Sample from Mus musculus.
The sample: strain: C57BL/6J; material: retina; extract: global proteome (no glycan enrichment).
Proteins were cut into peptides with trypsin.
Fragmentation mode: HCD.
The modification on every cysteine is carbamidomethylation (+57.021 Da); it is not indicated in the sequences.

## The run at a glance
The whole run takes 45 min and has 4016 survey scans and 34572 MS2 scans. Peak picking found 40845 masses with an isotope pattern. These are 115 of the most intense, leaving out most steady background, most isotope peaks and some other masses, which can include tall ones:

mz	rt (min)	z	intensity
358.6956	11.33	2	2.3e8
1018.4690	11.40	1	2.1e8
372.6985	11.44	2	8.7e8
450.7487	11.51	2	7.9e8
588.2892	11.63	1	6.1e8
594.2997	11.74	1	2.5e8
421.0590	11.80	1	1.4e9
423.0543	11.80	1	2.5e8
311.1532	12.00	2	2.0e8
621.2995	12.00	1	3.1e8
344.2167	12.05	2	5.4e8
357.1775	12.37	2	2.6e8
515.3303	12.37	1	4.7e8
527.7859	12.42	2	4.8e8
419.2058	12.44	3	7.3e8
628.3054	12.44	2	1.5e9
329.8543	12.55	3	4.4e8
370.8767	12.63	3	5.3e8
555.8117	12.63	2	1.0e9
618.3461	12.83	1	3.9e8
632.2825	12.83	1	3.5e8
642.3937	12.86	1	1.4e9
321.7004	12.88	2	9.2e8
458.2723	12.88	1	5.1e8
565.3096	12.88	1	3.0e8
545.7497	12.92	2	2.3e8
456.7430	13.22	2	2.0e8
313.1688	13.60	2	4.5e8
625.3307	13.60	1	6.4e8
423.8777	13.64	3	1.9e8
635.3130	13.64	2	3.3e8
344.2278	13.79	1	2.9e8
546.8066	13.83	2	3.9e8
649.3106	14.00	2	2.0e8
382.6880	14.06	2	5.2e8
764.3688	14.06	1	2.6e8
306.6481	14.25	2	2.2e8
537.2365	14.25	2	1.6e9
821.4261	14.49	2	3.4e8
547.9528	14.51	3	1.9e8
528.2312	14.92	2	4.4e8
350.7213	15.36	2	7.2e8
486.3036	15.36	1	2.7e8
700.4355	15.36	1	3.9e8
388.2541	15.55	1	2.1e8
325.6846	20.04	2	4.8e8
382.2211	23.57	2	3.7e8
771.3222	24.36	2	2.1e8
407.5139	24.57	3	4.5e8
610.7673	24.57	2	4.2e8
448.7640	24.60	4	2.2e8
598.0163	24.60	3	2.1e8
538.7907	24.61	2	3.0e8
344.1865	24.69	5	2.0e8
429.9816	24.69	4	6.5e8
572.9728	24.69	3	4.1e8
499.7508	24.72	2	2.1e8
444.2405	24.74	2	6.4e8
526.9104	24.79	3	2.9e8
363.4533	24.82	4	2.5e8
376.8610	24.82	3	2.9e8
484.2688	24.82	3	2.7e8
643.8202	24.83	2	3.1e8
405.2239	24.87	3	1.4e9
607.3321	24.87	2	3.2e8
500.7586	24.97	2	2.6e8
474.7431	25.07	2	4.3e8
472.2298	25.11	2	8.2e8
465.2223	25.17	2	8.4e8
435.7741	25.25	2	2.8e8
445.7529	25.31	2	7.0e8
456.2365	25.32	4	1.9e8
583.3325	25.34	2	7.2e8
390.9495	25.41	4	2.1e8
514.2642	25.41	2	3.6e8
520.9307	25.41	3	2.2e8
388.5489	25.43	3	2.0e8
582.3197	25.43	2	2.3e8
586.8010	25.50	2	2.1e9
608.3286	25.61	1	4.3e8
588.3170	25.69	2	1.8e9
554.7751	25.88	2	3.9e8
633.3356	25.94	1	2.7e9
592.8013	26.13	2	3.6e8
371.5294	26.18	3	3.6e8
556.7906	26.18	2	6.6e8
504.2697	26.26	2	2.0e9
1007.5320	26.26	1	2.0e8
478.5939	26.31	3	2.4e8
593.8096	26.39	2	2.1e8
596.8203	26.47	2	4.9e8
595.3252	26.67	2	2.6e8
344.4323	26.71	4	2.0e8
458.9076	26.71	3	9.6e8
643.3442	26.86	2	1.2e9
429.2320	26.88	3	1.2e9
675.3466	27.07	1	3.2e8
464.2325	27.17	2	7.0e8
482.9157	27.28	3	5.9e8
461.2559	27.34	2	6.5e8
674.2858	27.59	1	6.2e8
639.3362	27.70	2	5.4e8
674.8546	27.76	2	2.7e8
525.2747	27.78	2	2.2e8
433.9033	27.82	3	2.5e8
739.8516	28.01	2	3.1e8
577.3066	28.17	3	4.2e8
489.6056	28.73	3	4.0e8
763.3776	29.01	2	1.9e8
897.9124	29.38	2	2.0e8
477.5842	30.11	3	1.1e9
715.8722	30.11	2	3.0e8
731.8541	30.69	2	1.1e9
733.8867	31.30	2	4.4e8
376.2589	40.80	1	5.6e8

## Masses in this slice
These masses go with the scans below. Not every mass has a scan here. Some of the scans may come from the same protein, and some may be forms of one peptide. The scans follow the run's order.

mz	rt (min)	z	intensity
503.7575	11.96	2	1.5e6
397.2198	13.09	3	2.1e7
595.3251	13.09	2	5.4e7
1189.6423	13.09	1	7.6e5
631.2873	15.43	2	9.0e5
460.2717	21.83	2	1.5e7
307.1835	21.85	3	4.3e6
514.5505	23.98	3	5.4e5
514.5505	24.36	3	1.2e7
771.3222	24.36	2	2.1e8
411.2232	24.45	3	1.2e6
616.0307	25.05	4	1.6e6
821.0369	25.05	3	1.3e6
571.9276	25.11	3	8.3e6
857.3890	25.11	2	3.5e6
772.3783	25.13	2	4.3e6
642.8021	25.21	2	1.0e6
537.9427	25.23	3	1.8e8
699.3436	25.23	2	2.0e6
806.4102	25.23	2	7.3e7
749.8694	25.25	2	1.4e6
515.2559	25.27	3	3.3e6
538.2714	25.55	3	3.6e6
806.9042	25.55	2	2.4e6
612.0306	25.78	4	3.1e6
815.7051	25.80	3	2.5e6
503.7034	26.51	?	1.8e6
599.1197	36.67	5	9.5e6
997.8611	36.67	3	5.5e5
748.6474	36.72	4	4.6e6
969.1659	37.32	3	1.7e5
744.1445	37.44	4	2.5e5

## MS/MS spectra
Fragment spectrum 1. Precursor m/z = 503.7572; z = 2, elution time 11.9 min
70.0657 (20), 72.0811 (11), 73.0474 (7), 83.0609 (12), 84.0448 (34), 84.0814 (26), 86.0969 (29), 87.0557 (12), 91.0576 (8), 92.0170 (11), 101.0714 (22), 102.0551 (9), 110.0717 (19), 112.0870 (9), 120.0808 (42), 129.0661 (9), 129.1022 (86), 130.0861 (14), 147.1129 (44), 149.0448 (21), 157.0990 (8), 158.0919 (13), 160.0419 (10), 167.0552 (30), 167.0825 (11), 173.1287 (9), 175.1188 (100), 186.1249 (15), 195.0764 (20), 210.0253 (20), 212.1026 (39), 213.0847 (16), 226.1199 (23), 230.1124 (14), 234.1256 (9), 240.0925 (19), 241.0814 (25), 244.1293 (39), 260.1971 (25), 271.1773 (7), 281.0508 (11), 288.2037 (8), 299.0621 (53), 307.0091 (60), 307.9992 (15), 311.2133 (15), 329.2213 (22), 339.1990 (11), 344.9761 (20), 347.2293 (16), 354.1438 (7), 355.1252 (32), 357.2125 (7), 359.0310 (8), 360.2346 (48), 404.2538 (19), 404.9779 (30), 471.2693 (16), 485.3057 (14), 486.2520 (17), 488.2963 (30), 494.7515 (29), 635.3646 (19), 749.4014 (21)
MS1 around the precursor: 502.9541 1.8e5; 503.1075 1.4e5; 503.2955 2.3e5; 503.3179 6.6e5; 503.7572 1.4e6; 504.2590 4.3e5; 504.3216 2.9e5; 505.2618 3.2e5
Identified fragments: y1 +R 175.12; y3 +GK 360.23; y4 +Q 488.30; y5 +F 635.36; y6 +N 749.40; y1-NH3 158.09; y4-NH3 471.27; b2-NH3 241.08; b3-H2O 354.14; b3-NH3 355.13; a1 101.07; a2 230.11; parent-H2O 2+ 494.75; Imm-E-H2O 84.04; Imm-K-NH3 84.08; Imm-N 87.06; Imm-E 102.06; Imm-R-NH3 112.09; Imm-F 120.08
Peptide: QENFQGKR 99%
From: Beta-crystallin A1 (Cryba1, P02525)

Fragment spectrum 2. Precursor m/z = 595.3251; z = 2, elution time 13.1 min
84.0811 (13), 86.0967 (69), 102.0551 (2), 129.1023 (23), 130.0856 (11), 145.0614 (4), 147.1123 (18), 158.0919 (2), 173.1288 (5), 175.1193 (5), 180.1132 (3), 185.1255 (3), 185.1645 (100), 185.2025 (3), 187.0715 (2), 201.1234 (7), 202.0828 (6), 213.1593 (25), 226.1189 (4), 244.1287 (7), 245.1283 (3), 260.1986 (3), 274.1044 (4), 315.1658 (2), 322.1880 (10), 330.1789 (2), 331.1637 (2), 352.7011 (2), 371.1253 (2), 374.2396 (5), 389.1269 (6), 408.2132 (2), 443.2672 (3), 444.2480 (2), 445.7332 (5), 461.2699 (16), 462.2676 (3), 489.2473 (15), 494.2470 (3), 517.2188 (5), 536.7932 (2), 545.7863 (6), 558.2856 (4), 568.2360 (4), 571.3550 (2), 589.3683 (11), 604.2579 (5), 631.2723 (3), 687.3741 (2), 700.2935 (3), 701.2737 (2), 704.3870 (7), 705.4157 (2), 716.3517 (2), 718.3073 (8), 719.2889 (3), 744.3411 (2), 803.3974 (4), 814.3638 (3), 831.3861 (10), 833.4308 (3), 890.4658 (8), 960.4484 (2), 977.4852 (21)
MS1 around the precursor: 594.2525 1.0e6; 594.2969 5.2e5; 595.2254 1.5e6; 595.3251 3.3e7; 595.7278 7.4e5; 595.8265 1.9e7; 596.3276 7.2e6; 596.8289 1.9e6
Identified fragments: y1 +K 147.11; y2 +I 260.20; y3 +N 374.24; y4 +S 461.27; y5 +K 589.37; y6 +D 704.39; y6 2+ 352.70; y7 +E 833.43; y8 +G 890.47; y8 2+ 445.73; y9 +S 977.49; y9 2+ 489.25; y10 2+ +L 545.79; b2 +VL 213.16; y1-H2O 129.10; y1-NH3 130.09; y4-H2O 443.27; y4-NH3 444.25; y5-H2O 571.36; y6-NH3 687.37; y7-H2O 2+ 408.21; y9-NH3 960.45; y10-H2O 2+ 536.79; a2 185.16; internal-SG 145.06; internal-LS-CO 173.13; internal-GE 187.07; internal-LS 201.12; internal-SN 202.08; internal-DK 244.13; internal-SGE 274.10; internal-SNI 315.17; internal-KSN 330.18; internal-SGED 389.13; Imm-K-NH3 84.08; Imm-L/I 86.10; Imm-E 102.06
Peptide: VLSGEDKSNIK 99%
From: Alpha globin 1 (Hba-a1, Q91VB8)

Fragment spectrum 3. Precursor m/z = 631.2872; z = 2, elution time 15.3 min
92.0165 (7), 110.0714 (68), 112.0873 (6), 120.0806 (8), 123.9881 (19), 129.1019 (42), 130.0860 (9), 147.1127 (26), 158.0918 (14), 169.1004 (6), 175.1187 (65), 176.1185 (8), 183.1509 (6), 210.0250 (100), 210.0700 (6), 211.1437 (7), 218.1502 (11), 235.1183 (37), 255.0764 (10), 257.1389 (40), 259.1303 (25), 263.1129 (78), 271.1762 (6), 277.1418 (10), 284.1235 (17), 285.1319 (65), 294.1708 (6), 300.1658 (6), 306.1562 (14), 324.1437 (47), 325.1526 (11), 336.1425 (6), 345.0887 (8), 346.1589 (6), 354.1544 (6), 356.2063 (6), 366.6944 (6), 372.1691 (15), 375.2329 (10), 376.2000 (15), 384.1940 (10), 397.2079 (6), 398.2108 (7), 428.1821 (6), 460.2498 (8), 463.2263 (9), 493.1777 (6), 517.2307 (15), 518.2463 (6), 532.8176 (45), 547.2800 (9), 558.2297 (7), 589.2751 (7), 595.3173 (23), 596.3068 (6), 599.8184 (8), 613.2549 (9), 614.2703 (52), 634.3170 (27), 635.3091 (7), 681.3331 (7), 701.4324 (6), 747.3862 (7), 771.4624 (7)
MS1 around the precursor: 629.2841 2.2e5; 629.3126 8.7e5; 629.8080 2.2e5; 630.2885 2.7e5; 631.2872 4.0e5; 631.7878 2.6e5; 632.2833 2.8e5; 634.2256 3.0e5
Identified fragments: none
Peptide: unassigned

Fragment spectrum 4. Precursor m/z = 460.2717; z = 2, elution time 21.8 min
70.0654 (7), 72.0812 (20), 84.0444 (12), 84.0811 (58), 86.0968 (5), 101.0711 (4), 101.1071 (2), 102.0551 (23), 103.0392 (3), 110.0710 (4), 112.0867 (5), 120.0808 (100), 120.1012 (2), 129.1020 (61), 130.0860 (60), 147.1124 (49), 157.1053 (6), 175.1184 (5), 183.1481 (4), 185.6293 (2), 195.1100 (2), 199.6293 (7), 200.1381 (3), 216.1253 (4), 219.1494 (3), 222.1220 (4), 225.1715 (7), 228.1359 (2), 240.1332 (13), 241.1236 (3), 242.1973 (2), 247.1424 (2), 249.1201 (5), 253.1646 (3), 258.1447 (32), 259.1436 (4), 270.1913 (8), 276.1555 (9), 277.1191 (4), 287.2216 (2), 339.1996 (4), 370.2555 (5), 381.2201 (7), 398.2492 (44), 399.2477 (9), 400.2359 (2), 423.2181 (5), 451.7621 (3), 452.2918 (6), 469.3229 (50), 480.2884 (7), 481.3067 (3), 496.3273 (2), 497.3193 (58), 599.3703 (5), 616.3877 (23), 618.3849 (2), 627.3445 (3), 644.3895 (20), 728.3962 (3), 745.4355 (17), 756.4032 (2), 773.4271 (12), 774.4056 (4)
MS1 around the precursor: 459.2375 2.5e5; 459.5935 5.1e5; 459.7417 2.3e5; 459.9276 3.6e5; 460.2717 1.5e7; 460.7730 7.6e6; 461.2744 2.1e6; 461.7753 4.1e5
Identified fragments: y1 +K 147.11; y2 +E 276.16; y3 +F 423.22; b2 +RL 270.19; b4 +IN 497.32; b5 +F 644.39; b6 +E 773.43; y1-H2O 129.10; y1-NH3 130.09; y2-H2O 258.14; b2-NH3 253.16; b4-NH3 480.29; b6-NH3 756.40; a2 242.20; a4 469.32; a5 616.39; a6 745.44; parent-NH3 2+ 451.76; internal-IN-CO 200.14; internal-IN 228.14; internal-FE 277.12; Imm-E-H2O 84.04; Imm-K-NH3 84.08; Imm-L/I 86.10; Imm-K 101.11; Imm-E 102.06; Imm-R-NH3 112.09; Imm-F 120.08
Peptide: RLINFEK 90%
From: Ral guanine nucleotide dissociation stimulator (Ralgds, Q03385)

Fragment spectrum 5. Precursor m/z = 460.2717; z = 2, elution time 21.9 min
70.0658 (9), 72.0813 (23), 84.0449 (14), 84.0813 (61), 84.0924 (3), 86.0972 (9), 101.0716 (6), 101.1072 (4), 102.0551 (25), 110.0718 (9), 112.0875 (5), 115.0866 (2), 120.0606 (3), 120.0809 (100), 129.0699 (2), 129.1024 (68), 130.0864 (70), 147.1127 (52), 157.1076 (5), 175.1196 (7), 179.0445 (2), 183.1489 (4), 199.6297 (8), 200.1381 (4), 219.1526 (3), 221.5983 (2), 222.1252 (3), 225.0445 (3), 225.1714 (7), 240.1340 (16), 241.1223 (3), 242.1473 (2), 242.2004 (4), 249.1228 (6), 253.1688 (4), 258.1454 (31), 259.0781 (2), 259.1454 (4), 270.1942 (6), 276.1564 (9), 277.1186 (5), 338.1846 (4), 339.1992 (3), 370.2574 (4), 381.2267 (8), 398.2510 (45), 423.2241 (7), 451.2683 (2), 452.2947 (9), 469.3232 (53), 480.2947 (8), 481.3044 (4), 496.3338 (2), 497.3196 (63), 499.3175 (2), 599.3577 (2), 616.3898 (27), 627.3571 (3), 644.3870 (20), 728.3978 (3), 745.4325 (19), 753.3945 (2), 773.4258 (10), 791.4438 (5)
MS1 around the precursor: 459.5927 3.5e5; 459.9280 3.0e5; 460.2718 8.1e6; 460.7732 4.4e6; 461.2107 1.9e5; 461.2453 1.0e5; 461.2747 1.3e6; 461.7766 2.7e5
The same precursor as scan 4 and at about the same time. Shared peaks include scan 4's b2, b4, b5, b6, y1, y2 and y3.
Identified fragments: y1 +K 147.11; y2 +E 276.16; y3 +F 423.22; b2 +RL 270.19; b4 +IN 497.32; b5 +F 644.39; b6 +E 773.43; y1-H2O 129.10; y1-NH3 130.09; y2-H2O 258.15; y6-H2O 745.43; b2-NH3 253.17; b4-NH3 480.29; b5-NH3 627.36; a2 242.20; a4 469.32; a5 616.39; parent-H2O 2+ 451.27; internal-FE-CO 249.12; internal-FE 277.12; Imm-E-H2O 84.04; Imm-K-NH3 84.08; Imm-L/I 86.10; Imm-K 101.11; Imm-E 102.06; Imm-R-NH3 112.09; Imm-F 120.08
Peptide: RLINFEK 90%
From: Ral guanine nucleotide dissociation stimulator (Ralgds, Q03385)

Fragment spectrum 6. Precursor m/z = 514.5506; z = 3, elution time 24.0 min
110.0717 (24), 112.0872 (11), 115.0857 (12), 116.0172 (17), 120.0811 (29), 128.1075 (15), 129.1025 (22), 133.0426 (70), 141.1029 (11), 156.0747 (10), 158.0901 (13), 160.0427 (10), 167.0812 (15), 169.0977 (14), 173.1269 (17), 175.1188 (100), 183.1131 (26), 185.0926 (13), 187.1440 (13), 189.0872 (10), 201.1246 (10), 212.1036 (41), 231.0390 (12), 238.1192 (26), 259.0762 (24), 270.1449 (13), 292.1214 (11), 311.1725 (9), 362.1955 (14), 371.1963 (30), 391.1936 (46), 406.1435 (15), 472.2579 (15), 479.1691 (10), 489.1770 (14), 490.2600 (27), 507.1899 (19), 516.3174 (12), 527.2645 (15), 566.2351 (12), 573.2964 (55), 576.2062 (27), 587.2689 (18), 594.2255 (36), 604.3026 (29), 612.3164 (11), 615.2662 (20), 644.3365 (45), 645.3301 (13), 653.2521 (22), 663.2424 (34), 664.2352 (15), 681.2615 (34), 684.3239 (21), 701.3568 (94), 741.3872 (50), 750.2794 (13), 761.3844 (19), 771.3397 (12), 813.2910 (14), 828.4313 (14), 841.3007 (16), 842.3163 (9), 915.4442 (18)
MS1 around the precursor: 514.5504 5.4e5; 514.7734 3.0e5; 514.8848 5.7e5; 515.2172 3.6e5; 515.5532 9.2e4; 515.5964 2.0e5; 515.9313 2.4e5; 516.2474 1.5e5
Identified fragments: y1 +R 175.12; y3 +SE 391.19; y4 +V 490.26; y5 +N 604.30; y6 +P 701.36; b2 +M[+15.9949]E[-18.0106] 259.08; b3 +F 406.14; b4 +T 507.19; b5 +S 594.23; b6 +S 681.26; b7 +C 841.30; y1-NH3 158.09; y4-H2O 472.26; y5-NH3 587.27; y6-NH3 684.32; b4-H2O 489.18; b5-H2O 576.21; b6-H2O 663.24; a7 813.29; internal-TS 189.09; internal-PN 212.10; internal-PNV 311.17; Imm-R-NH3 112.09; Imm-F 120.08; Imm-C(cam) 133.04
Peptide: M[+15.9949]E[-18.0106]FTSSCPNVSER 90%
From: Beta-crystallin A1 (Cryba1, P02525)

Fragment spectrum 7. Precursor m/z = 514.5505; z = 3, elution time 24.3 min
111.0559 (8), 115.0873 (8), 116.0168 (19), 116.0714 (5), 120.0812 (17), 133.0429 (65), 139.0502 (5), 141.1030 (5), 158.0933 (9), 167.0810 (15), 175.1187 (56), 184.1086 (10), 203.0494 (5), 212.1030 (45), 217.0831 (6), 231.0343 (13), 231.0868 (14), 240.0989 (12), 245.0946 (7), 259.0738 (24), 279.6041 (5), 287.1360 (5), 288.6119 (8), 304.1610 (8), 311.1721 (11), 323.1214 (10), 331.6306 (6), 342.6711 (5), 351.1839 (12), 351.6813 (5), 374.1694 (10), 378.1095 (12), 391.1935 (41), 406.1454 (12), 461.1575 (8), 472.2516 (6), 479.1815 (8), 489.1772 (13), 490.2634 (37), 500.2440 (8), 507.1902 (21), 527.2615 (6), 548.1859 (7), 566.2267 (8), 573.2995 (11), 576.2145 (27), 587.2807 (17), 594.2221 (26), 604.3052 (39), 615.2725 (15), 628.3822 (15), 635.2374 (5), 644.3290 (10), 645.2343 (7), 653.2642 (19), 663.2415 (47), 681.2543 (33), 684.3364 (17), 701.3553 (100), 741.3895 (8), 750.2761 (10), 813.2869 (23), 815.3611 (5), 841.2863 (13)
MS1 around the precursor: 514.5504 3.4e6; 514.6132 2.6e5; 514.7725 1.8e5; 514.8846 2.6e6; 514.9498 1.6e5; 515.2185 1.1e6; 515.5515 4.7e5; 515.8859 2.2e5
The same precursor as scan 6 and at about the same time. The peaks in common include that scan's b5, b6, b7, y1, y3, y4, y5 and y6.
Identified fragments: y1 +R 175.12; y2 +E 304.16; y3 +S 391.19; y4 +V 490.26; y5 +N 604.31; y6 +P 701.36; y6 2+ 351.18; b2 +M[+15.9949]E[-18.0106] 259.07; b3 +F 406.15; b4 +T 507.19; b5 +S 594.22; b6 +S 681.25; b7 +C 841.29; y1-NH3 158.09; y2-NH3 287.14; y3-NH3 374.17; y4-H2O 472.25; y5-NH3 587.28; y6-NH3 684.34; y6-NH3 2+ 342.67; b4-H2O 489.18; b5-H2O 576.21; b6-H2O 663.24; a5 566.23; a6 653.26; a7 813.29; internal-PN-CO 184.11; internal-PN 212.10; internal-SE 217.08; internal-PNV 311.17; Imm-F 120.08; Imm-C(cam) 133.04
Peptide: M[+15.9949]E[-18.0106]FTSSCPNVSER 90%
From: Beta-crystallin A1 (Cryba1, P02525)

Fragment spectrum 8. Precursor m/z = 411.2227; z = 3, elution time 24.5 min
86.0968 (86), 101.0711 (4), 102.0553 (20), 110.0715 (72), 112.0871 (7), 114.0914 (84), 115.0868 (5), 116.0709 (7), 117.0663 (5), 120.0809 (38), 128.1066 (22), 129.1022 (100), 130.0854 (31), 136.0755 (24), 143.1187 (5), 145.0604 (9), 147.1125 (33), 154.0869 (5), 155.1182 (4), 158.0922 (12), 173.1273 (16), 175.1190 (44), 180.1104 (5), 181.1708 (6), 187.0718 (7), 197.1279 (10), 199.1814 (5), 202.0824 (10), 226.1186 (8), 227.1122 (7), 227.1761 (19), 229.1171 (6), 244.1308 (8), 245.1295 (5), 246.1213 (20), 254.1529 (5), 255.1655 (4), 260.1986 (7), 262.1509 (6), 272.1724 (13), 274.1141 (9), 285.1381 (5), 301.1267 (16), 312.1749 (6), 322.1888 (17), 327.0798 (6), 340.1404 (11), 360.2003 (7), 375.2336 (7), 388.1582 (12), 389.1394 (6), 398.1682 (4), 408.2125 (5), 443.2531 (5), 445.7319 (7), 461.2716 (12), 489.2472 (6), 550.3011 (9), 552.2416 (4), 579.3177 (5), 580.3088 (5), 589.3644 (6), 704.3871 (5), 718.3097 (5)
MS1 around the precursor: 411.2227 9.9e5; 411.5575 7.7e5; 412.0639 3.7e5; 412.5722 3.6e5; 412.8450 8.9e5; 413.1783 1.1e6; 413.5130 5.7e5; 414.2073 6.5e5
Compared with scan 2, the neutral mass is about 42.01 Da heavier. The peaks in common include scan 2's y1, y2, y4, y5, y6, y8 2+ and y9 2+. Moved by the same mass: scan 2's b2 to 255.17.
Identified fragments: y1 +K 147.11; y2 +I 260.20; y4 +SN 461.27; y5 +K 589.36; y6 +D 704.39; y8 2+ +GE 445.73; y9 2+ +S 489.25; b2 +[+42.0106]-VL 255.17; y1-H2O 129.10; y1-NH3 130.09; y7-H2O 2+ 408.21; a1 114.09; a2 227.18; Imm-L/I 86.10; Imm-E 102.06
Peptide: [+42.0106]-VLSGEDKSNIK 99%
From: Alpha globin 1 (Hba-a1, Q91VB8)

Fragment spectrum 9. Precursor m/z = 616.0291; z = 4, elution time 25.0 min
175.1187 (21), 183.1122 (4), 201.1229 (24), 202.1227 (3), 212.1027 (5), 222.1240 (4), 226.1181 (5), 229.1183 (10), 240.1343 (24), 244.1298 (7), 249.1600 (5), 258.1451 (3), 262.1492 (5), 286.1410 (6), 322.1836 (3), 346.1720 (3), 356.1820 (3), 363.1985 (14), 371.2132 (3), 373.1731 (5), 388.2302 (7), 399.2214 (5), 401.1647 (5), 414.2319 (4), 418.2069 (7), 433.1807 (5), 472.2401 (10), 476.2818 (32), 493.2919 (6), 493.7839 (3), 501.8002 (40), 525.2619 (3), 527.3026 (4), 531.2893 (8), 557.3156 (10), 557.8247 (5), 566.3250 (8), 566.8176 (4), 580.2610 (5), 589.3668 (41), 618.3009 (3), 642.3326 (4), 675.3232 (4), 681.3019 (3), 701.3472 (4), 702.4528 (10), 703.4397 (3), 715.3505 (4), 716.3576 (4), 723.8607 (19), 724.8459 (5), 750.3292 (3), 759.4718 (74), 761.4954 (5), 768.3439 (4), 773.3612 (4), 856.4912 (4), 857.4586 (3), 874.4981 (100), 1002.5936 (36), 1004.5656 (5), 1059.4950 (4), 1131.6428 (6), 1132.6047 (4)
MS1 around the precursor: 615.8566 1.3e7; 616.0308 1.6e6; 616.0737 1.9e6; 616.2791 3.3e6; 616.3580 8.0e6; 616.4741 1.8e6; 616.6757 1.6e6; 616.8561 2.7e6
Identified fragments: y1 +R 175.12; y3 +NV 388.23; y8 2+ 525.26; y10 2+ +VS 618.30; y11 2+ +N 675.32; y12 2+ +P 723.86; b3 +RM[+15.9949]E 433.18; b4 +F 580.26; b5 +T 681.30; b6 +S 768.34; y12-NH3 2+ 715.35; b6-H2O 750.33
Peptide: RM[+15.9949]EFTSSCPNVSERNFDNVR 90%
From: Beta-crystallin A1 (Cryba1, P02525)
Likely also present: VEKDGLILTSR (2+, m/z 615.86): b2 229.12; y2 262.15; y3 363.20; b4 472.24; y4 476.28; y5 589.37; y6 702.45; y7 759.47; y8 874.50; y9 1002.59; y10 1131.64

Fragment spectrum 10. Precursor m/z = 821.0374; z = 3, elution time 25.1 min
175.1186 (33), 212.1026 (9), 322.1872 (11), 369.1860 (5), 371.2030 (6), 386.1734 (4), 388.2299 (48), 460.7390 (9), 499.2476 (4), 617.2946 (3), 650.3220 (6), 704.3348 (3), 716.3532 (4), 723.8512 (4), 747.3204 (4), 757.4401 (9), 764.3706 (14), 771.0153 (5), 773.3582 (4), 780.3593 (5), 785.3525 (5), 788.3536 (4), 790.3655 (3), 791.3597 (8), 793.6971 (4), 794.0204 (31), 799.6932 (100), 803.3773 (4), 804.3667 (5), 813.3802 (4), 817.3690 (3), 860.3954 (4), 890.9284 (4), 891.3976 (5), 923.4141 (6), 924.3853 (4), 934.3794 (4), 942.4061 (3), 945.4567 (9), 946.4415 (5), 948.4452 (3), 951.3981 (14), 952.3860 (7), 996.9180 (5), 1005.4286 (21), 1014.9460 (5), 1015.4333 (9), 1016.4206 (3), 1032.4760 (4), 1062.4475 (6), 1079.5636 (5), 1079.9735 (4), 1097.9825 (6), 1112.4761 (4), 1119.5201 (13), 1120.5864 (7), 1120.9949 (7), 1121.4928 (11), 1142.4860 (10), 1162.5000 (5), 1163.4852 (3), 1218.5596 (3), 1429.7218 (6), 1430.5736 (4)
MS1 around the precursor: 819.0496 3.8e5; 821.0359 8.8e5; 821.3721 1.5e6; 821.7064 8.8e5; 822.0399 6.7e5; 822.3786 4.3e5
The same neutral mass as scan 9, in a different charge state and at about the same time. The peaks in common include scan 9's y1, y3 and y12 2+.
Identified fragments: y1 +R 175.12; y3 +NV 388.23; y5 +FD 650.32; y6 +N 764.37; y7 2+ +R 460.74; y12 2+ 723.85; y17 2+ 1014.95; y3-NH3 371.20; y8-NH3 1032.48; y9-NH3 1119.52; b3-CH4SO 369.19; b6-CH4SO 704.33; b8-CH4SO 951.40
Peptide: RM[+15.9949]EFTSSCPNVSERNFDNVR 90%
From: Beta-crystallin A1 (Cryba1, P02525)

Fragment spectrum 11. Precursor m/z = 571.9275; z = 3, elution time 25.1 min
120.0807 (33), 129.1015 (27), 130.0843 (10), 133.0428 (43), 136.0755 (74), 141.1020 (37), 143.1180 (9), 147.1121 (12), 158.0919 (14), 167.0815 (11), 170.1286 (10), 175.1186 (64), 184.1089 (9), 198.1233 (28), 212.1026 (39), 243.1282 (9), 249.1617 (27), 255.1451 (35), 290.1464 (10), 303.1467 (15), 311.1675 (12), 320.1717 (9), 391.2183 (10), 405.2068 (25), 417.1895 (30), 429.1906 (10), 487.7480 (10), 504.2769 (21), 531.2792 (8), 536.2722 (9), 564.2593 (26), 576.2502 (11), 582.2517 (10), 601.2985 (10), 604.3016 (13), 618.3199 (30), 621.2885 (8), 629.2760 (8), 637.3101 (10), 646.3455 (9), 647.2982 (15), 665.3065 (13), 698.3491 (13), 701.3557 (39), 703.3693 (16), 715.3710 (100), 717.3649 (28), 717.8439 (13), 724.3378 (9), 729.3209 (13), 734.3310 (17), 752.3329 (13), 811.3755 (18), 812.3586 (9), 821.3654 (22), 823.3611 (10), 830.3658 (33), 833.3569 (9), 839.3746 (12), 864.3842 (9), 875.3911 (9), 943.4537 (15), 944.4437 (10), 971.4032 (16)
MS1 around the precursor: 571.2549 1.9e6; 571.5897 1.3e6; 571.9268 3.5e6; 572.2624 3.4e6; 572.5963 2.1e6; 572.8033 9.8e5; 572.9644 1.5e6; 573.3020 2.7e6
Identified fragments: y1 +R 175.12; y3 +SE[+14.0157] 405.21; y4 +V 504.28; y5 +N 618.32; y6 +P 715.37; b3 +RME 417.19; b4 +F 564.26; b5 +T 665.31; b6 +S 752.33; b7 +S 839.37; y1-NH3 158.09; y5-NH3 601.30; y6-NH3 698.35; b5-H2O 647.30; b6-H2O 734.33; b7-H2O 821.37; a5 637.31; a7 811.38; Imm-F 120.08; Imm-C(cam) 133.04
Peptide: RMEFTSSCPNVSE[+14.0157]R 90%
From: Beta-crystallin A1 (Cryba1, P02525)

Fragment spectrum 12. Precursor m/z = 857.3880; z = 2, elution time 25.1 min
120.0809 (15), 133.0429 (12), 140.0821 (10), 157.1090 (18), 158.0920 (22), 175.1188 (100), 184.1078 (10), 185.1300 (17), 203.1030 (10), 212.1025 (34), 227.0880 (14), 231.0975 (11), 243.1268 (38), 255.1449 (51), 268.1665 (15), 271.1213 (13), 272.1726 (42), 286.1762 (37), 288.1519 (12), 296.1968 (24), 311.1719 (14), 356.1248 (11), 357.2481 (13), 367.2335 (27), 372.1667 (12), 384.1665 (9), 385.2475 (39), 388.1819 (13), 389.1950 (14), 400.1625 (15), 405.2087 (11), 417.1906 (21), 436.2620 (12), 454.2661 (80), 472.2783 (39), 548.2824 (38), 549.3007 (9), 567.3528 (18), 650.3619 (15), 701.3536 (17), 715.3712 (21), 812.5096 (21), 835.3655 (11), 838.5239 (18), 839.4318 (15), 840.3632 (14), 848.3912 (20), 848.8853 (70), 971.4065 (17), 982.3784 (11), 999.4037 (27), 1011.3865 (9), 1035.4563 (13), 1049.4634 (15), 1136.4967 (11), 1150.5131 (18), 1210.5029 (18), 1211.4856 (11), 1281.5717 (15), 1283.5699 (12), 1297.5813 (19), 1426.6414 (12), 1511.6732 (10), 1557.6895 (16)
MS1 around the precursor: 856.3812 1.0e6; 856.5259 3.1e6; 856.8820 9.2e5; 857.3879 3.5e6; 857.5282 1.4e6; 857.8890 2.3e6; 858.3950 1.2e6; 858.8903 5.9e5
The same neutral mass as scan 11, in a different charge state and at about the same time. Recurring here: that scan's b3, y1, y3 and y6.
Identified fragments: y1 +R 175.12; y3 +SE[+14.0157] 405.21; y6 +PNV 715.37; y9 +SSC 1049.46; y10 +T 1150.51; y11 +F 1297.58; y12 +E 1426.64; b2 +RM 288.15; b3 +E 417.19; b8 999.40; b10 +PN 1210.50; y1-H2O 157.11; y1-NH3 158.09; y3-NH3 388.18; b2-NH3 271.12; b3-NH3 400.16; b8-NH3 982.38; a3 389.20; a8 971.41; parent-H2O 2+ 848.39; parent-NH3 2+ 848.89; internal-PNV 311.17; Imm-F 120.08; Imm-C(cam) 133.04
Peptide: RMEFTSSCPNVSE[+14.0157]R 90%
From: Beta-crystallin A1 (Cryba1, P02525)

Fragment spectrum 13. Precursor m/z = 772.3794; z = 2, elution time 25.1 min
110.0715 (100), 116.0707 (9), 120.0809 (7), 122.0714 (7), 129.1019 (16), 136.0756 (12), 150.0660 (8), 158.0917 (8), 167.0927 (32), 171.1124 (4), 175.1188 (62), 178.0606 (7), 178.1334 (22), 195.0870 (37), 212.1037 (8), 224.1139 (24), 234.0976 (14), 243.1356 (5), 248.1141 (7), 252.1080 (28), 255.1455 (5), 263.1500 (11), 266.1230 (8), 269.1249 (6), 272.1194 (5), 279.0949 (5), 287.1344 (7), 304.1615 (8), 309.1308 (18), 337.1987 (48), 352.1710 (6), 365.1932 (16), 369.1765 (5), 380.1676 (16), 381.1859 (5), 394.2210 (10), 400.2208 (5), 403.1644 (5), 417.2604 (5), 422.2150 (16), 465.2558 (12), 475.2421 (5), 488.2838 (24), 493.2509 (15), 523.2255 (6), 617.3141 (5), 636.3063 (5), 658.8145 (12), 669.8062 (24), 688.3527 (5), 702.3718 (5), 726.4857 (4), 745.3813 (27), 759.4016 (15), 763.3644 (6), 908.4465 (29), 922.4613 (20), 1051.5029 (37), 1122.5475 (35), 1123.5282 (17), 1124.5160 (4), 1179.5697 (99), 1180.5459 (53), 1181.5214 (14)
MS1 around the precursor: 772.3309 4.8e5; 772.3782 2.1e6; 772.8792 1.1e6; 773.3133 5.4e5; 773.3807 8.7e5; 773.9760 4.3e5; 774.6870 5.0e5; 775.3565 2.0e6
Identified fragments: y1 +R 175.12; y2 +E 304.16; y4 +AL 488.28; y7 +GAE 745.38; y8 +Y 908.45; y9 +E[+14.0157] 1051.50; y10 +A 1122.55; y11 +G 1179.57; y12 2+ +H 658.81; b2 +IG 171.11; b4 +GH 365.19; b5 +G 422.22; b6 +A 493.25; b7 +E[+14.0157] 636.31; y1-NH3 158.09; y2-NH3 287.13; y3-NH3 400.22; b6-H2O 475.24; a4 337.20; a5 394.22; a6 465.26; parent-H2O 2+ 763.36; internal-GH-CO 167.09; internal-GH 195.09; internal-LE 243.14; internal-GGH 252.11; internal-HGA 266.12; internal-GGHG 309.13; Imm-H 110.07; Imm-Y 136.08
Peptide: IGGHGAE[+14.0157]YGAEALER 85%; or another sequence or form 15%
From: Alpha globin 1 (Hba-a1, Q91VB8)

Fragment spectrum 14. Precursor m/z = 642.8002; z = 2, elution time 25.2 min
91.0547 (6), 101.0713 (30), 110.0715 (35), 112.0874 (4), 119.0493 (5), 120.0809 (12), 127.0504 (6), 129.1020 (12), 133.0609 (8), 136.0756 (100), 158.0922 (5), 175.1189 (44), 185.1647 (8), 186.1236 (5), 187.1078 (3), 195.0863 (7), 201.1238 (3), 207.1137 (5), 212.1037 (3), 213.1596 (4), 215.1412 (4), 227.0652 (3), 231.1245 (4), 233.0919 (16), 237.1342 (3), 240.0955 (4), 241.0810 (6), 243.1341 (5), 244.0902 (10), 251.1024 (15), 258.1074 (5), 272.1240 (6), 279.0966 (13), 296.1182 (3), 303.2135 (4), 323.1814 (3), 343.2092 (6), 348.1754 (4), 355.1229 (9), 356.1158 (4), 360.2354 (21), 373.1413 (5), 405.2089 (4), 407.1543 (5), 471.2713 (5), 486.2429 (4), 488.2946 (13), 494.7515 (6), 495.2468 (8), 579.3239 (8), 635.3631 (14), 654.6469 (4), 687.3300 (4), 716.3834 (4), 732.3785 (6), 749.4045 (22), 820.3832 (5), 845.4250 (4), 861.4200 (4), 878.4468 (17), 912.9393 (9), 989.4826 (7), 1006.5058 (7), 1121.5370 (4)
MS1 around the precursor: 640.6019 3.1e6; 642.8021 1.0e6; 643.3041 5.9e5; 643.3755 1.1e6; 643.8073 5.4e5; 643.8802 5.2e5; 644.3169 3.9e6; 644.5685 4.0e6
Relative to scan 1, the neutral mass is about 278.09 Da heavier. The peaks in common include that scan's y1, y3, y4, y5 and y6.
Identified fragments: y1 +R 175.12; y2 +K 303.21; y3 +G 360.24; y4 +Q 488.29; y5 +F 635.36; y6 +N 749.40; y7 +E 878.45; y8 +Q 1006.51; y9 +D 1121.54; b2 +YD 279.10; b3 +Q 407.15; y1-NH3 158.09; y3-NH3 343.21; y4-NH3 471.27; y6-NH3 732.38; y7-NH3 861.42; y8-NH3 989.48; y8-H2O 2+ 494.75; y8-NH3 2+ 495.25; a2 251.10; internal-GK 186.12; internal-QE-H2O 240.10; internal-DQ 244.09; internal-QE 258.11; Imm-Q 101.07; Imm-R-NH3 112.09; Imm-F 120.08; Imm-Y 136.08
Peptide: YDQENFQGKR 99%
From: Beta-crystallin A1 (Cryba1, P02525)

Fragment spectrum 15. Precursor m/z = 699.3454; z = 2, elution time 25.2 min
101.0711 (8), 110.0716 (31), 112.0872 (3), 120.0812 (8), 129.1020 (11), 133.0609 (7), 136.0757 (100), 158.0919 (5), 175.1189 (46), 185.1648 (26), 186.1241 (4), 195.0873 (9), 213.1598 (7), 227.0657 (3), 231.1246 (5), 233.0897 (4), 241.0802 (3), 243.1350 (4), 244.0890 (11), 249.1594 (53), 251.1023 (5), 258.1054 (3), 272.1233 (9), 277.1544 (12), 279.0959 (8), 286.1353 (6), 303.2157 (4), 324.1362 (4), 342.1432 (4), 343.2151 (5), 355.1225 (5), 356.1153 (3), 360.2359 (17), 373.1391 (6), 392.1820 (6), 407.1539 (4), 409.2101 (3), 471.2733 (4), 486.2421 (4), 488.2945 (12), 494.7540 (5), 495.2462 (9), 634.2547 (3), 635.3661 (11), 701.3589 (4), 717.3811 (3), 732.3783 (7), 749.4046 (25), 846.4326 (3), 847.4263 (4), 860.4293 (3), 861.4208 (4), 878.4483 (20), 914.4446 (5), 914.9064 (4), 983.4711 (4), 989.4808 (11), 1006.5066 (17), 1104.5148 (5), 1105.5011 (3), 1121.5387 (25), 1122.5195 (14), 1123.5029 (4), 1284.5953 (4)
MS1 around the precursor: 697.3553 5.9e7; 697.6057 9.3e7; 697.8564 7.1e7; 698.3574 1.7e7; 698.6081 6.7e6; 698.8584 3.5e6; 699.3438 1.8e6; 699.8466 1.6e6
Compared with scan 14, the neutral mass is about 113.09 Da heavier. The two peak together, so the shorter may have broken off the longer in the ion source. Shared peaks include scan 14's y2, y3, y4, y5, y6, y7, y8 and y9. Moved by the same mass: scan 14's b2 to 392.18 (b3 here).
Identified fragments: y1 +R 175.12; y2 +K 303.22; y3 +G 360.24; y4 +Q 488.29; y5 +F 635.37; y6 +N 749.40; y7 +E 878.45; y8 +Q 1006.51; y9 +D 1121.54; y10 +Y 1284.60; b2 +IY 277.15; b3 +D 392.18; y1-NH3 158.09; y6-NH3 732.38; y7-NH3 861.42; y8-NH3 989.48; y8-H2O 2+ 494.75; y8-NH3 2+ 495.25; y9-NH3 1104.51; a2 249.16; internal-GK 186.12; internal-YD-CO 251.10; internal-YD 279.10; internal-YDQ 407.15; Imm-Q 101.07; Imm-R-NH3 112.09; Imm-F 120.08; Imm-Y 136.08
Peptide: IYDQENFQGKR 99%
From: Beta-crystallin A1 (Cryba1, P02525)

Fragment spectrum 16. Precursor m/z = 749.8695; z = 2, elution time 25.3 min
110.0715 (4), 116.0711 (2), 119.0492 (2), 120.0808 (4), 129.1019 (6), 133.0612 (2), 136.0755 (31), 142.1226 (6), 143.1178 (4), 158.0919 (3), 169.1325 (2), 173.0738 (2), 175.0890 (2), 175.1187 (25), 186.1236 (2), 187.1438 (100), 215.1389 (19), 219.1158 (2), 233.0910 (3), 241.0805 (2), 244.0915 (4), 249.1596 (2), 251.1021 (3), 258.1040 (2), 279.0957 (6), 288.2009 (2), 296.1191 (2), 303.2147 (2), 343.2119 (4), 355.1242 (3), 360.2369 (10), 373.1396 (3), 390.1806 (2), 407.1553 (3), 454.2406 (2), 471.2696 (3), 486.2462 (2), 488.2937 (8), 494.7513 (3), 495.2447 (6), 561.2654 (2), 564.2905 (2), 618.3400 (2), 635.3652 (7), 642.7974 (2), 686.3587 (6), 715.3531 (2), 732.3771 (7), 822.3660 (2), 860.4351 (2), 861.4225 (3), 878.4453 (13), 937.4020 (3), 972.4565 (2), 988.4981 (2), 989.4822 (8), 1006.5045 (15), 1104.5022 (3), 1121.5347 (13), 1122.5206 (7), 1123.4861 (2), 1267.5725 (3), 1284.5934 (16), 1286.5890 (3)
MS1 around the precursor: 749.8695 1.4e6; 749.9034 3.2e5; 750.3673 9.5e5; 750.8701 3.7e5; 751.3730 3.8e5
Compared with scan 15, the neutral mass is about 101.05 Da heavier. The two peak together, so the shorter may have broken off the longer in the ion source. Recurring here: that scan's y2, y3, y4, y5, y7, y8, y9 and y10.
Identified fragments: y1 +R 175.12; y2 +K 303.21; y3 +G 360.24; y4 +Q 488.29; y5 +F 635.37; y7 +EN 878.45; y8 +Q 1006.50; y9 +D 1121.53; y9 2+ 561.27; y10 +Y 1284.59; y10 2+ 642.80; b2 +TI 215.14; y1-NH3 158.09; y3-NH3 343.21; y4-NH3 471.27; y5-NH3 618.34; y6-NH3 732.38; y7-H2O 860.44; y7-NH3 861.42; y8-H2O 988.50; y8-NH3 989.48; y8-H2O 2+ 494.75; y8-NH3 2+ 495.24; y9-NH3 1104.50; y10-NH3 1267.57; a2 187.14; internal-GK 186.12; internal-DQ 244.09; internal-YD-CO 251.10; internal-YD 279.10; internal-YDQ 407.16; Imm-F 120.08; Imm-Y 136.08
Peptide: TIYDQENFQGKR 99%
From: Beta-crystallin A1 (Cryba1, P02525)

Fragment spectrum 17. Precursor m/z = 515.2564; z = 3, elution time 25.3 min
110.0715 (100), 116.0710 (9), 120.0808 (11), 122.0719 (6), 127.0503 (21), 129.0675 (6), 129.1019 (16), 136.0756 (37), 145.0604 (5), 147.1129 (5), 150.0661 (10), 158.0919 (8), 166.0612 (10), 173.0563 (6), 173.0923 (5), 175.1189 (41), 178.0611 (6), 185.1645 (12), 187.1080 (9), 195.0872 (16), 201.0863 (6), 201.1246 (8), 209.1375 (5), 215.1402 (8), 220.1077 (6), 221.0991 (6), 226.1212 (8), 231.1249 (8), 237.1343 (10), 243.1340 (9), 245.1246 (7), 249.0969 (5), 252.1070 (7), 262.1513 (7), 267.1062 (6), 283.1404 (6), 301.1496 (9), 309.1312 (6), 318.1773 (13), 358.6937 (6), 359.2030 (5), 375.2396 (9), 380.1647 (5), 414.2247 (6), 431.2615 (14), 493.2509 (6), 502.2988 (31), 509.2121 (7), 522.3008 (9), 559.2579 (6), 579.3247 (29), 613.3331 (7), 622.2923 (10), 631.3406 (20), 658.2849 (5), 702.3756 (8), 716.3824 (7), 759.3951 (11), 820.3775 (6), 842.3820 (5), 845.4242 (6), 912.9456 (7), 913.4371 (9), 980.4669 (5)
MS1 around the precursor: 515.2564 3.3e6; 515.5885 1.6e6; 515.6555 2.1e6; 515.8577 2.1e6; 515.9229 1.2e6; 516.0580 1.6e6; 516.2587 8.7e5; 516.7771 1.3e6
Identified fragments: y1 +R 175.12; y2 +E[+14.0157] 318.18; y3 +L 431.26; y4 +A 502.30; y5 +E 631.34; y6 +A 702.38; y7 +G 759.40; b6 493.25; b7 +E 622.29; b9 +YG 842.38; y1-NH3 158.09; y2-NH3 301.15; y5-H2O 613.33; internal-GA 129.07; internal-AE-CO 173.09; internal-GH 195.09; internal-AE 201.09; internal-GGH 252.11; internal-GGHG 309.13; Imm-H 110.07; Imm-Y 136.08
Peptide: IGGHGAEYGAEALE[+14.0157]R 90%
From: Alpha globin 1 (Hba-a1, Q91VB8)

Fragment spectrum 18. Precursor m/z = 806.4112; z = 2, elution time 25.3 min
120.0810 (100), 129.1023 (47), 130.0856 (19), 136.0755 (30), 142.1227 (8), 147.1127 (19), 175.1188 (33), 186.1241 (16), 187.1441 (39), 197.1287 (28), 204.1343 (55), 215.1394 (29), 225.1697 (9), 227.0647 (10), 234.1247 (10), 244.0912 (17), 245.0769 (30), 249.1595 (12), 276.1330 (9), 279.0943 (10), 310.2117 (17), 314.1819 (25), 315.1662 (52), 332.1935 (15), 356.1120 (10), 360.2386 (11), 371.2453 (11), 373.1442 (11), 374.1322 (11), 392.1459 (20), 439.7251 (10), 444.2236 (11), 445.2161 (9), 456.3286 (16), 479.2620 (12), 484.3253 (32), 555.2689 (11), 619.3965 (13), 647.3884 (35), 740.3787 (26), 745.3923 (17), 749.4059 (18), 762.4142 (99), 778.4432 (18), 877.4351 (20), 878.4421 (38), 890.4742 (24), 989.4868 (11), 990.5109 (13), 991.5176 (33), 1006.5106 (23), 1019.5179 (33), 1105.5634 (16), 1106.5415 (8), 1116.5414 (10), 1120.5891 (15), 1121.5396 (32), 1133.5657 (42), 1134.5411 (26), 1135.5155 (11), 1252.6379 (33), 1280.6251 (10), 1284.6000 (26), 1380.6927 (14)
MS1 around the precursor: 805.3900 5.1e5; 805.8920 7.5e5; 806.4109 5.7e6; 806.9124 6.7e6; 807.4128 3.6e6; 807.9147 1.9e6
Relative to scan 16, this peptide measures about 113.08 Da heavier. The two peak together, so the shorter may have broken off the longer in the ion source. Shared peaks include that scan's y1, y3, y7, y8, y9 and y10.
Identified fragments: y1 +R 175.12; y3 +GK 360.24; y6 +NFQ 749.41; y7 +E 878.44; y7 2+ 439.73; y8 +Q 1006.51; y9 +D 1121.54; y10 +Y 1284.60; b2 +IT 215.14; y8-NH3 989.49; b2-H2O 197.13; b3-H2O 310.21; a2 187.14; internal-QGK 314.18; Imm-F 120.08; Imm-Y 136.08
Peptide: ITIYDQENFQGKR 99%
From: Beta-crystallin A1 (Cryba1, P02525)

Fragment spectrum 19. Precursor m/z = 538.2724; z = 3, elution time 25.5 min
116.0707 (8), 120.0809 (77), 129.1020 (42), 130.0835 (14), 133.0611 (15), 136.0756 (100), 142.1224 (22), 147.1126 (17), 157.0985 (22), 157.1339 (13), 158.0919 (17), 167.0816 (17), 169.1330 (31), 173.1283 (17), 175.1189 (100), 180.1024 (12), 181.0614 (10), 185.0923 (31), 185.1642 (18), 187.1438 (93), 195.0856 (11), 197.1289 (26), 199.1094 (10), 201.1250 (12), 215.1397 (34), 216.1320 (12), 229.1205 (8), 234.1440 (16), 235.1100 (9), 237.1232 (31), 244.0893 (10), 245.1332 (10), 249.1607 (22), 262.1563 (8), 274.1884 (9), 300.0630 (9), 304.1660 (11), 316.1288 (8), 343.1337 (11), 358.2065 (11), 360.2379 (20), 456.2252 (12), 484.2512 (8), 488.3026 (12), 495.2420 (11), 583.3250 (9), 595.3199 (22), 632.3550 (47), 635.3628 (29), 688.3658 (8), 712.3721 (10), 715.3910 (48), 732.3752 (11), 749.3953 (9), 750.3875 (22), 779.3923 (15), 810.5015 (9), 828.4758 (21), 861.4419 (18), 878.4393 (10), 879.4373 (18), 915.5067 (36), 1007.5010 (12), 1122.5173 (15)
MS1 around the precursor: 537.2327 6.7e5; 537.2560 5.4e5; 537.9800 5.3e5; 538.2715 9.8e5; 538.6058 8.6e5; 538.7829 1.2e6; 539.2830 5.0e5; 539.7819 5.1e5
Against scan 18, this peptide measures about 0.99 Da heavier. The peaks in common include that scan's b2, y1 and y3. Shifted by that mass: scan 18's y6 to 750.39, y7 to 879.44, y8 to 1007.50, y9 to 1122.52.
Identified fragments: y1 +R 175.12; y3 +GK 360.24; y4 +Q 488.30; y5 +F 635.36; y6 +N[+0.9840] 750.39; y7 +E 879.44; y8 +Q 1007.50; y9 +D 1122.52; b2 +IT 215.14; y1-NH3 158.09; y8-H2O 2+ 495.24; b2-H2O 197.13; a2 187.14; Imm-F 120.08; Imm-Y 136.08
Peptide: ITIYDQEN[+0.9840]FQGKR 85%; or ITIYDQ[+0.9840]ENFQGKR 10%
From: Beta-crystallin A1 (Cryba1, P02525)

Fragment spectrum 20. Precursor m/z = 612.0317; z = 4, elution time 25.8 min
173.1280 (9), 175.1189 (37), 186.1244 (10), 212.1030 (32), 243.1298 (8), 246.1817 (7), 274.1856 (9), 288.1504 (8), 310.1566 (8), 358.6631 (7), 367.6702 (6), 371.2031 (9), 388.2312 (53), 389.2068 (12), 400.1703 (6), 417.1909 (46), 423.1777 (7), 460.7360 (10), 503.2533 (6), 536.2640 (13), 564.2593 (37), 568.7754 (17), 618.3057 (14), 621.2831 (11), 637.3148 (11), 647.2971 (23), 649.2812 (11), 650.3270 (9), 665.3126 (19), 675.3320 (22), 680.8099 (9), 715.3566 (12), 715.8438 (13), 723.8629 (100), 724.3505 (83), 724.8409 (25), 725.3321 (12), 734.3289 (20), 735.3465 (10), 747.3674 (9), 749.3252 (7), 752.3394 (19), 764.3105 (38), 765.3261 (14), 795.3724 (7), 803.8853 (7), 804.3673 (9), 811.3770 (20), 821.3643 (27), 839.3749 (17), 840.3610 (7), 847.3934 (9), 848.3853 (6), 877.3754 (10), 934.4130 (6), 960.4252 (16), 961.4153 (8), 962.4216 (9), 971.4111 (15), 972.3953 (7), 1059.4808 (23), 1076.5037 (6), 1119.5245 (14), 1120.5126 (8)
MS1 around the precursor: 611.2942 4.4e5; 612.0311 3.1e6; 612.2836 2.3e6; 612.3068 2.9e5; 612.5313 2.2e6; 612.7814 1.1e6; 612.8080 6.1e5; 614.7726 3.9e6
Against scan 9, the neutral mass is about 15.99 Da lighter. Recurring here: that scan's y1, y3, y10 2+, y11 2+ and y12 2+. Shifted by that mass: scan 9's b3 to 417.19, b4 to 564.26, b5 to 665.31, b6 to 752.34.
Identified fragments: y1 +R 175.12; y2 +V 274.19; y3 +N 388.23; y4 +D 503.25; y5 +F 650.33; y7 2+ +RN 460.74; y9 2+ +SE 568.78; y10 2+ +V 618.31; y11 2+ +N 675.33; y12 2+ +P 723.86; y13 2+ +C 803.89; y14 2+ +S 847.39; b2 +RM 288.15; b3 +E 417.19; b4 +F 564.26; b5 +T 665.31; b6 +S 752.34; b7 +S 839.37; y3-NH3 371.20; y4-H2O 2+ 243.13; y9-NH3 1119.52; y12-NH3 2+ 715.36; y13-NH3 2+ 795.37; b3-NH3 400.17; b5-H2O 647.30; b6-H2O 734.33; b6-H2O 2+ 367.67; b7-H2O 821.36; a4 536.26; a5 637.31; a7 811.38; internal-PN 212.10
Peptide: RMEFTSSCPNVSERNFDNVR 99%
From: Beta-crystallin A1 (Cryba1, P02525)

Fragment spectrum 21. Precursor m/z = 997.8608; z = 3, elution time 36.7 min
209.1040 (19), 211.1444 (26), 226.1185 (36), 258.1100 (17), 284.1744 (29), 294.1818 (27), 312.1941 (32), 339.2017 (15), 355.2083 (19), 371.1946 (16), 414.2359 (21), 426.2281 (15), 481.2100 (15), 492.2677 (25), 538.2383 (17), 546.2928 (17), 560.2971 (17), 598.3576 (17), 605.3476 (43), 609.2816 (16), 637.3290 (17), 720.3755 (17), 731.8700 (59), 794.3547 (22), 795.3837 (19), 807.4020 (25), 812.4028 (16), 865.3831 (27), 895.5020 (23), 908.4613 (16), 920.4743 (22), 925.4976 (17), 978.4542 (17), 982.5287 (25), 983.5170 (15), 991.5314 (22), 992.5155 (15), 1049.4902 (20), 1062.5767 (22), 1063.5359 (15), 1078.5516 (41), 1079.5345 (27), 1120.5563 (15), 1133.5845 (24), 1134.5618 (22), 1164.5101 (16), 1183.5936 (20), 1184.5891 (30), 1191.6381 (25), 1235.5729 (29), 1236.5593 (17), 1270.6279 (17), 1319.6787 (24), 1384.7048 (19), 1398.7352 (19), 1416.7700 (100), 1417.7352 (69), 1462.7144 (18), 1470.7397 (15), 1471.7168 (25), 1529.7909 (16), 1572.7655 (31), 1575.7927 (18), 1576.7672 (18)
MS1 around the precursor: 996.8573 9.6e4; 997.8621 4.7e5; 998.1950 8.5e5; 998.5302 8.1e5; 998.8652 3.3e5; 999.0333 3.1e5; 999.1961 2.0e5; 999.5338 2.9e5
Identified fragments: y2 +HK 284.17; y3 +A 355.21; y4 +H 492.27; y5 +L 605.35; y6 +D 720.38; y7 +S 807.40; y9 +AL 991.53; y10 +S 1078.55; y11 +L 1191.64; y14 +PGA 1416.77; b4 414.24; b6 +AL 598.36; b10 925.50; b11 +G 982.53; b12 2+ +H 560.30; b15 +LDD 1462.71; b15 2+ 731.87; b16 +L 1575.79; y14-H2O 1398.74; b2-NH3 211.14; b21-NH3 2+ 992.52; internal-PGA 226.12; internal-ADA 258.11; internal-LPGA 339.20
Peptide: KVADALANAAGHLDDLPGALSALSDLHAHK 99%
From: Alpha globin 1 (Hba-a1, Q91VB8)

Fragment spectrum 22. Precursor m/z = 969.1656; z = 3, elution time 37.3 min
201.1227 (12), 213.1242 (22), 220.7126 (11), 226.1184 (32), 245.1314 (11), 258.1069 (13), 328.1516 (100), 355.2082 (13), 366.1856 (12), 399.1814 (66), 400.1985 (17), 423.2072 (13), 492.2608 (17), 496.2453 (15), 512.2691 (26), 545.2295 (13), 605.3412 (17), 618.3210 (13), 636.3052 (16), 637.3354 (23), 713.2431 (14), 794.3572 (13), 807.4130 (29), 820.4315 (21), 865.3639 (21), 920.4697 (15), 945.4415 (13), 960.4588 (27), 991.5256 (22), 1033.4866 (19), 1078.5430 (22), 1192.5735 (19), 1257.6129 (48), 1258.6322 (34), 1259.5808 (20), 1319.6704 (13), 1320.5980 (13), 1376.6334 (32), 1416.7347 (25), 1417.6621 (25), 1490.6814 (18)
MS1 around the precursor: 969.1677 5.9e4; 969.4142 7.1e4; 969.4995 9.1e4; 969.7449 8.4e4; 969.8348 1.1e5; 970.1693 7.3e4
Identified fragments: y3 +AHK 355.21; y4 +H 492.26; y5 +L 605.34; y7 +SD 807.41; y8 +L 920.47; y9 +A 991.53; y10 +S 1078.54; y13 +GAL 1319.67; y14 +P 1416.73; b2 +[+42.0106]-VA 213.12; b3 +D 328.15; b4 +A 399.18; b5 +L 512.27; b11 1033.49; b14 +LDD 1376.63; internal-LS 201.12; internal-PGA 226.12; internal-ADA 258.11
Peptide: [+42.0106]-VADALANAAGHLDDLPGALSALSDLHAHK 40%; or another sequence or form 60%
From: Alpha globin 1 (Hba-a1, Q91VB8), if the peptide is right

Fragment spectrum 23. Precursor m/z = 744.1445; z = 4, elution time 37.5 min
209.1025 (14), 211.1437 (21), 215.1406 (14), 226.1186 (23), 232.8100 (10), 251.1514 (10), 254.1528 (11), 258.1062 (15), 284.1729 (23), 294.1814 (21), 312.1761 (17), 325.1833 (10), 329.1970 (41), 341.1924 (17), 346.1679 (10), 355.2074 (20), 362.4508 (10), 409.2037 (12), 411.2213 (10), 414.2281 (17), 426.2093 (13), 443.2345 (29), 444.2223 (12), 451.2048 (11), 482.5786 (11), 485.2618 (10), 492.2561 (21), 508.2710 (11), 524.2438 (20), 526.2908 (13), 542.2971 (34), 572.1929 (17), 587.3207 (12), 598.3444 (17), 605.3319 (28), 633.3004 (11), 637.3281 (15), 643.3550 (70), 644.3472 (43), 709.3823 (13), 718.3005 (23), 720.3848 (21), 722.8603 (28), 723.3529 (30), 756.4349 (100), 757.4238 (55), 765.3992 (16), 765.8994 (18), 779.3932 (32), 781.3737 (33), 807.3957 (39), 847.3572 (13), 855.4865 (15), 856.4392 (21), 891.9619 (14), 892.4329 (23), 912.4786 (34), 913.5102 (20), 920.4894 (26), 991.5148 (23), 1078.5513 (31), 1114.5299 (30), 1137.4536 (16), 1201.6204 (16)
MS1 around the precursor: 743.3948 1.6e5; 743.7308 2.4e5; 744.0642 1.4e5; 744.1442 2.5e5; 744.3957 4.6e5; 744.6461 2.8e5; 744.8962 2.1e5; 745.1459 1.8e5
Identified fragments: y2 +HK 284.17; y3 +A 355.21; y4 +H 492.26; y6 +DL 720.38; y7 +S 807.40; y8 +L 920.49; y9 +A 991.51; y10 +S 1078.55; y27 3+ 892.43; b4 414.23; b5 +A 485.26; b6 +L 598.34; b15 2+ 722.86; b16 2+ +L 779.39; b18 2+ +PG 856.44; b19 2+ +A 891.96; y11-H2O 2+ 587.32; y15-H2O 2+ 756.43; b2-NH3 211.14; internal-PGA 226.12; internal-ADA 258.11
Peptide: KVADALANAAGHLD[-18.0106]DLPGALSALSDLHAHK 20%; or KVADALANAAGHLDD[-18.0106]LPGALSALSDLHAHK 20%; or another sequence or form 60%
From: Alpha globin 1 (Hba-a1, Q91VB8), if the peptide is right

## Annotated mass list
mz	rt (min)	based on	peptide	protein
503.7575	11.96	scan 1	QENFQGKR	Cryba1
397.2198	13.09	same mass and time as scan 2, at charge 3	VLSGEDKSNIK	Hba-a1
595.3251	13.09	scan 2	VLSGEDKSNIK	Hba-a1
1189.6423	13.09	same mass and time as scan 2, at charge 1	VLSGEDKSNIK	Hba-a1
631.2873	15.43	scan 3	unlabelled	-
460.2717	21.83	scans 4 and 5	RLINFEK	Ralgds
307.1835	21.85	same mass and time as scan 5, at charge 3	RLINFEK	Ralgds
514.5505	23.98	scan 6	M[+15.9949]E[-18.0106]FTSSCPNVSER	Cryba1
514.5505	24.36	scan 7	M[+15.9949]E[-18.0106]FTSSCPNVSER	Cryba1
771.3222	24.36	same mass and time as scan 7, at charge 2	M[+15.9949]E[-18.0106]FTSSCPNVSER	Cryba1
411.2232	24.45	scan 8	[+42.0106]-VLSGEDKSNIK	Hba-a1
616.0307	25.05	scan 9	RM[+15.9949]EFTSSCPNVSERNFDNVR	Cryba1
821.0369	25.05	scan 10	RM[+15.9949]EFTSSCPNVSERNFDNVR	Cryba1
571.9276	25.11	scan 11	RMEFTSSCPNVSE[+14.0157]R	Cryba1
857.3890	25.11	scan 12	RMEFTSSCPNVSE[+14.0157]R	Cryba1
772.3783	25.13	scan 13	IGGHGAE[+14.0157]YGAEALER	Hba-a1
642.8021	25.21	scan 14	YDQENFQGKR	Cryba1
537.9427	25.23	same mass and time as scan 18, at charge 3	ITIYDQENFQGKR	Cryba1
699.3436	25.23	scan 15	IYDQENFQGKR	Cryba1
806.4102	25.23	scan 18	ITIYDQENFQGKR	Cryba1
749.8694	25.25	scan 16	TIYDQENFQGKR	Cryba1
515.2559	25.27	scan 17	IGGHGAEYGAEALE[+14.0157]R	Hba-a1
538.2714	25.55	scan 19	ITIYDQEN[+0.9840]FQGKR (site uncertain)	Cryba1
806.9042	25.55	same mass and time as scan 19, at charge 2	ITIYDQEN[+0.9840]FQGKR (site uncertain)	Cryba1
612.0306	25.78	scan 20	RMEFTSSCPNVSERNFDNVR	Cryba1
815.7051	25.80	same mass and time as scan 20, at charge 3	RMEFTSSCPNVSERNFDNVR	Cryba1
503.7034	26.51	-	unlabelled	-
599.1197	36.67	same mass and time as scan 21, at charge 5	KVADALANAAGHLDDLPGALSALSDLHAHK	Hba-a1
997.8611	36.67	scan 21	KVADALANAAGHLDDLPGALSALSDLHAHK	Hba-a1
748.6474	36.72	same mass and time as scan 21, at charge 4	KVADALANAAGHLDDLPGALSALSDLHAHK	Hba-a1
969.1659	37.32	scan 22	[+42.0106]-VADALANAAGHLDDLPGALSALSDLHAHK (only a guess)	Hba-a1, if the peptide is right
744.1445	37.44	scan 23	KVADALANAAGHLD[-18.0106]DLPGALSALSDLHAHK (only a guess)	Hba-a1, if the peptide is right

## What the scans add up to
- Scans 1, 6, 7, 9, 10, 11, 12, 14, 15, 16, 18, 19 and 20: 8 peptides of Beta-crystallin A1 (Cryba1, P02525). These scans cover residues 16-47 of its 198 residues.
- Scans 2, 8, 13, 17 and 21: 3 peptides of Alpha globin 1 (Hba-a1, Q91VB8). These scans cover residues 2-12, 18-32 and 62-91 of its 142 residues. Scans 22 and 23 may belong here too.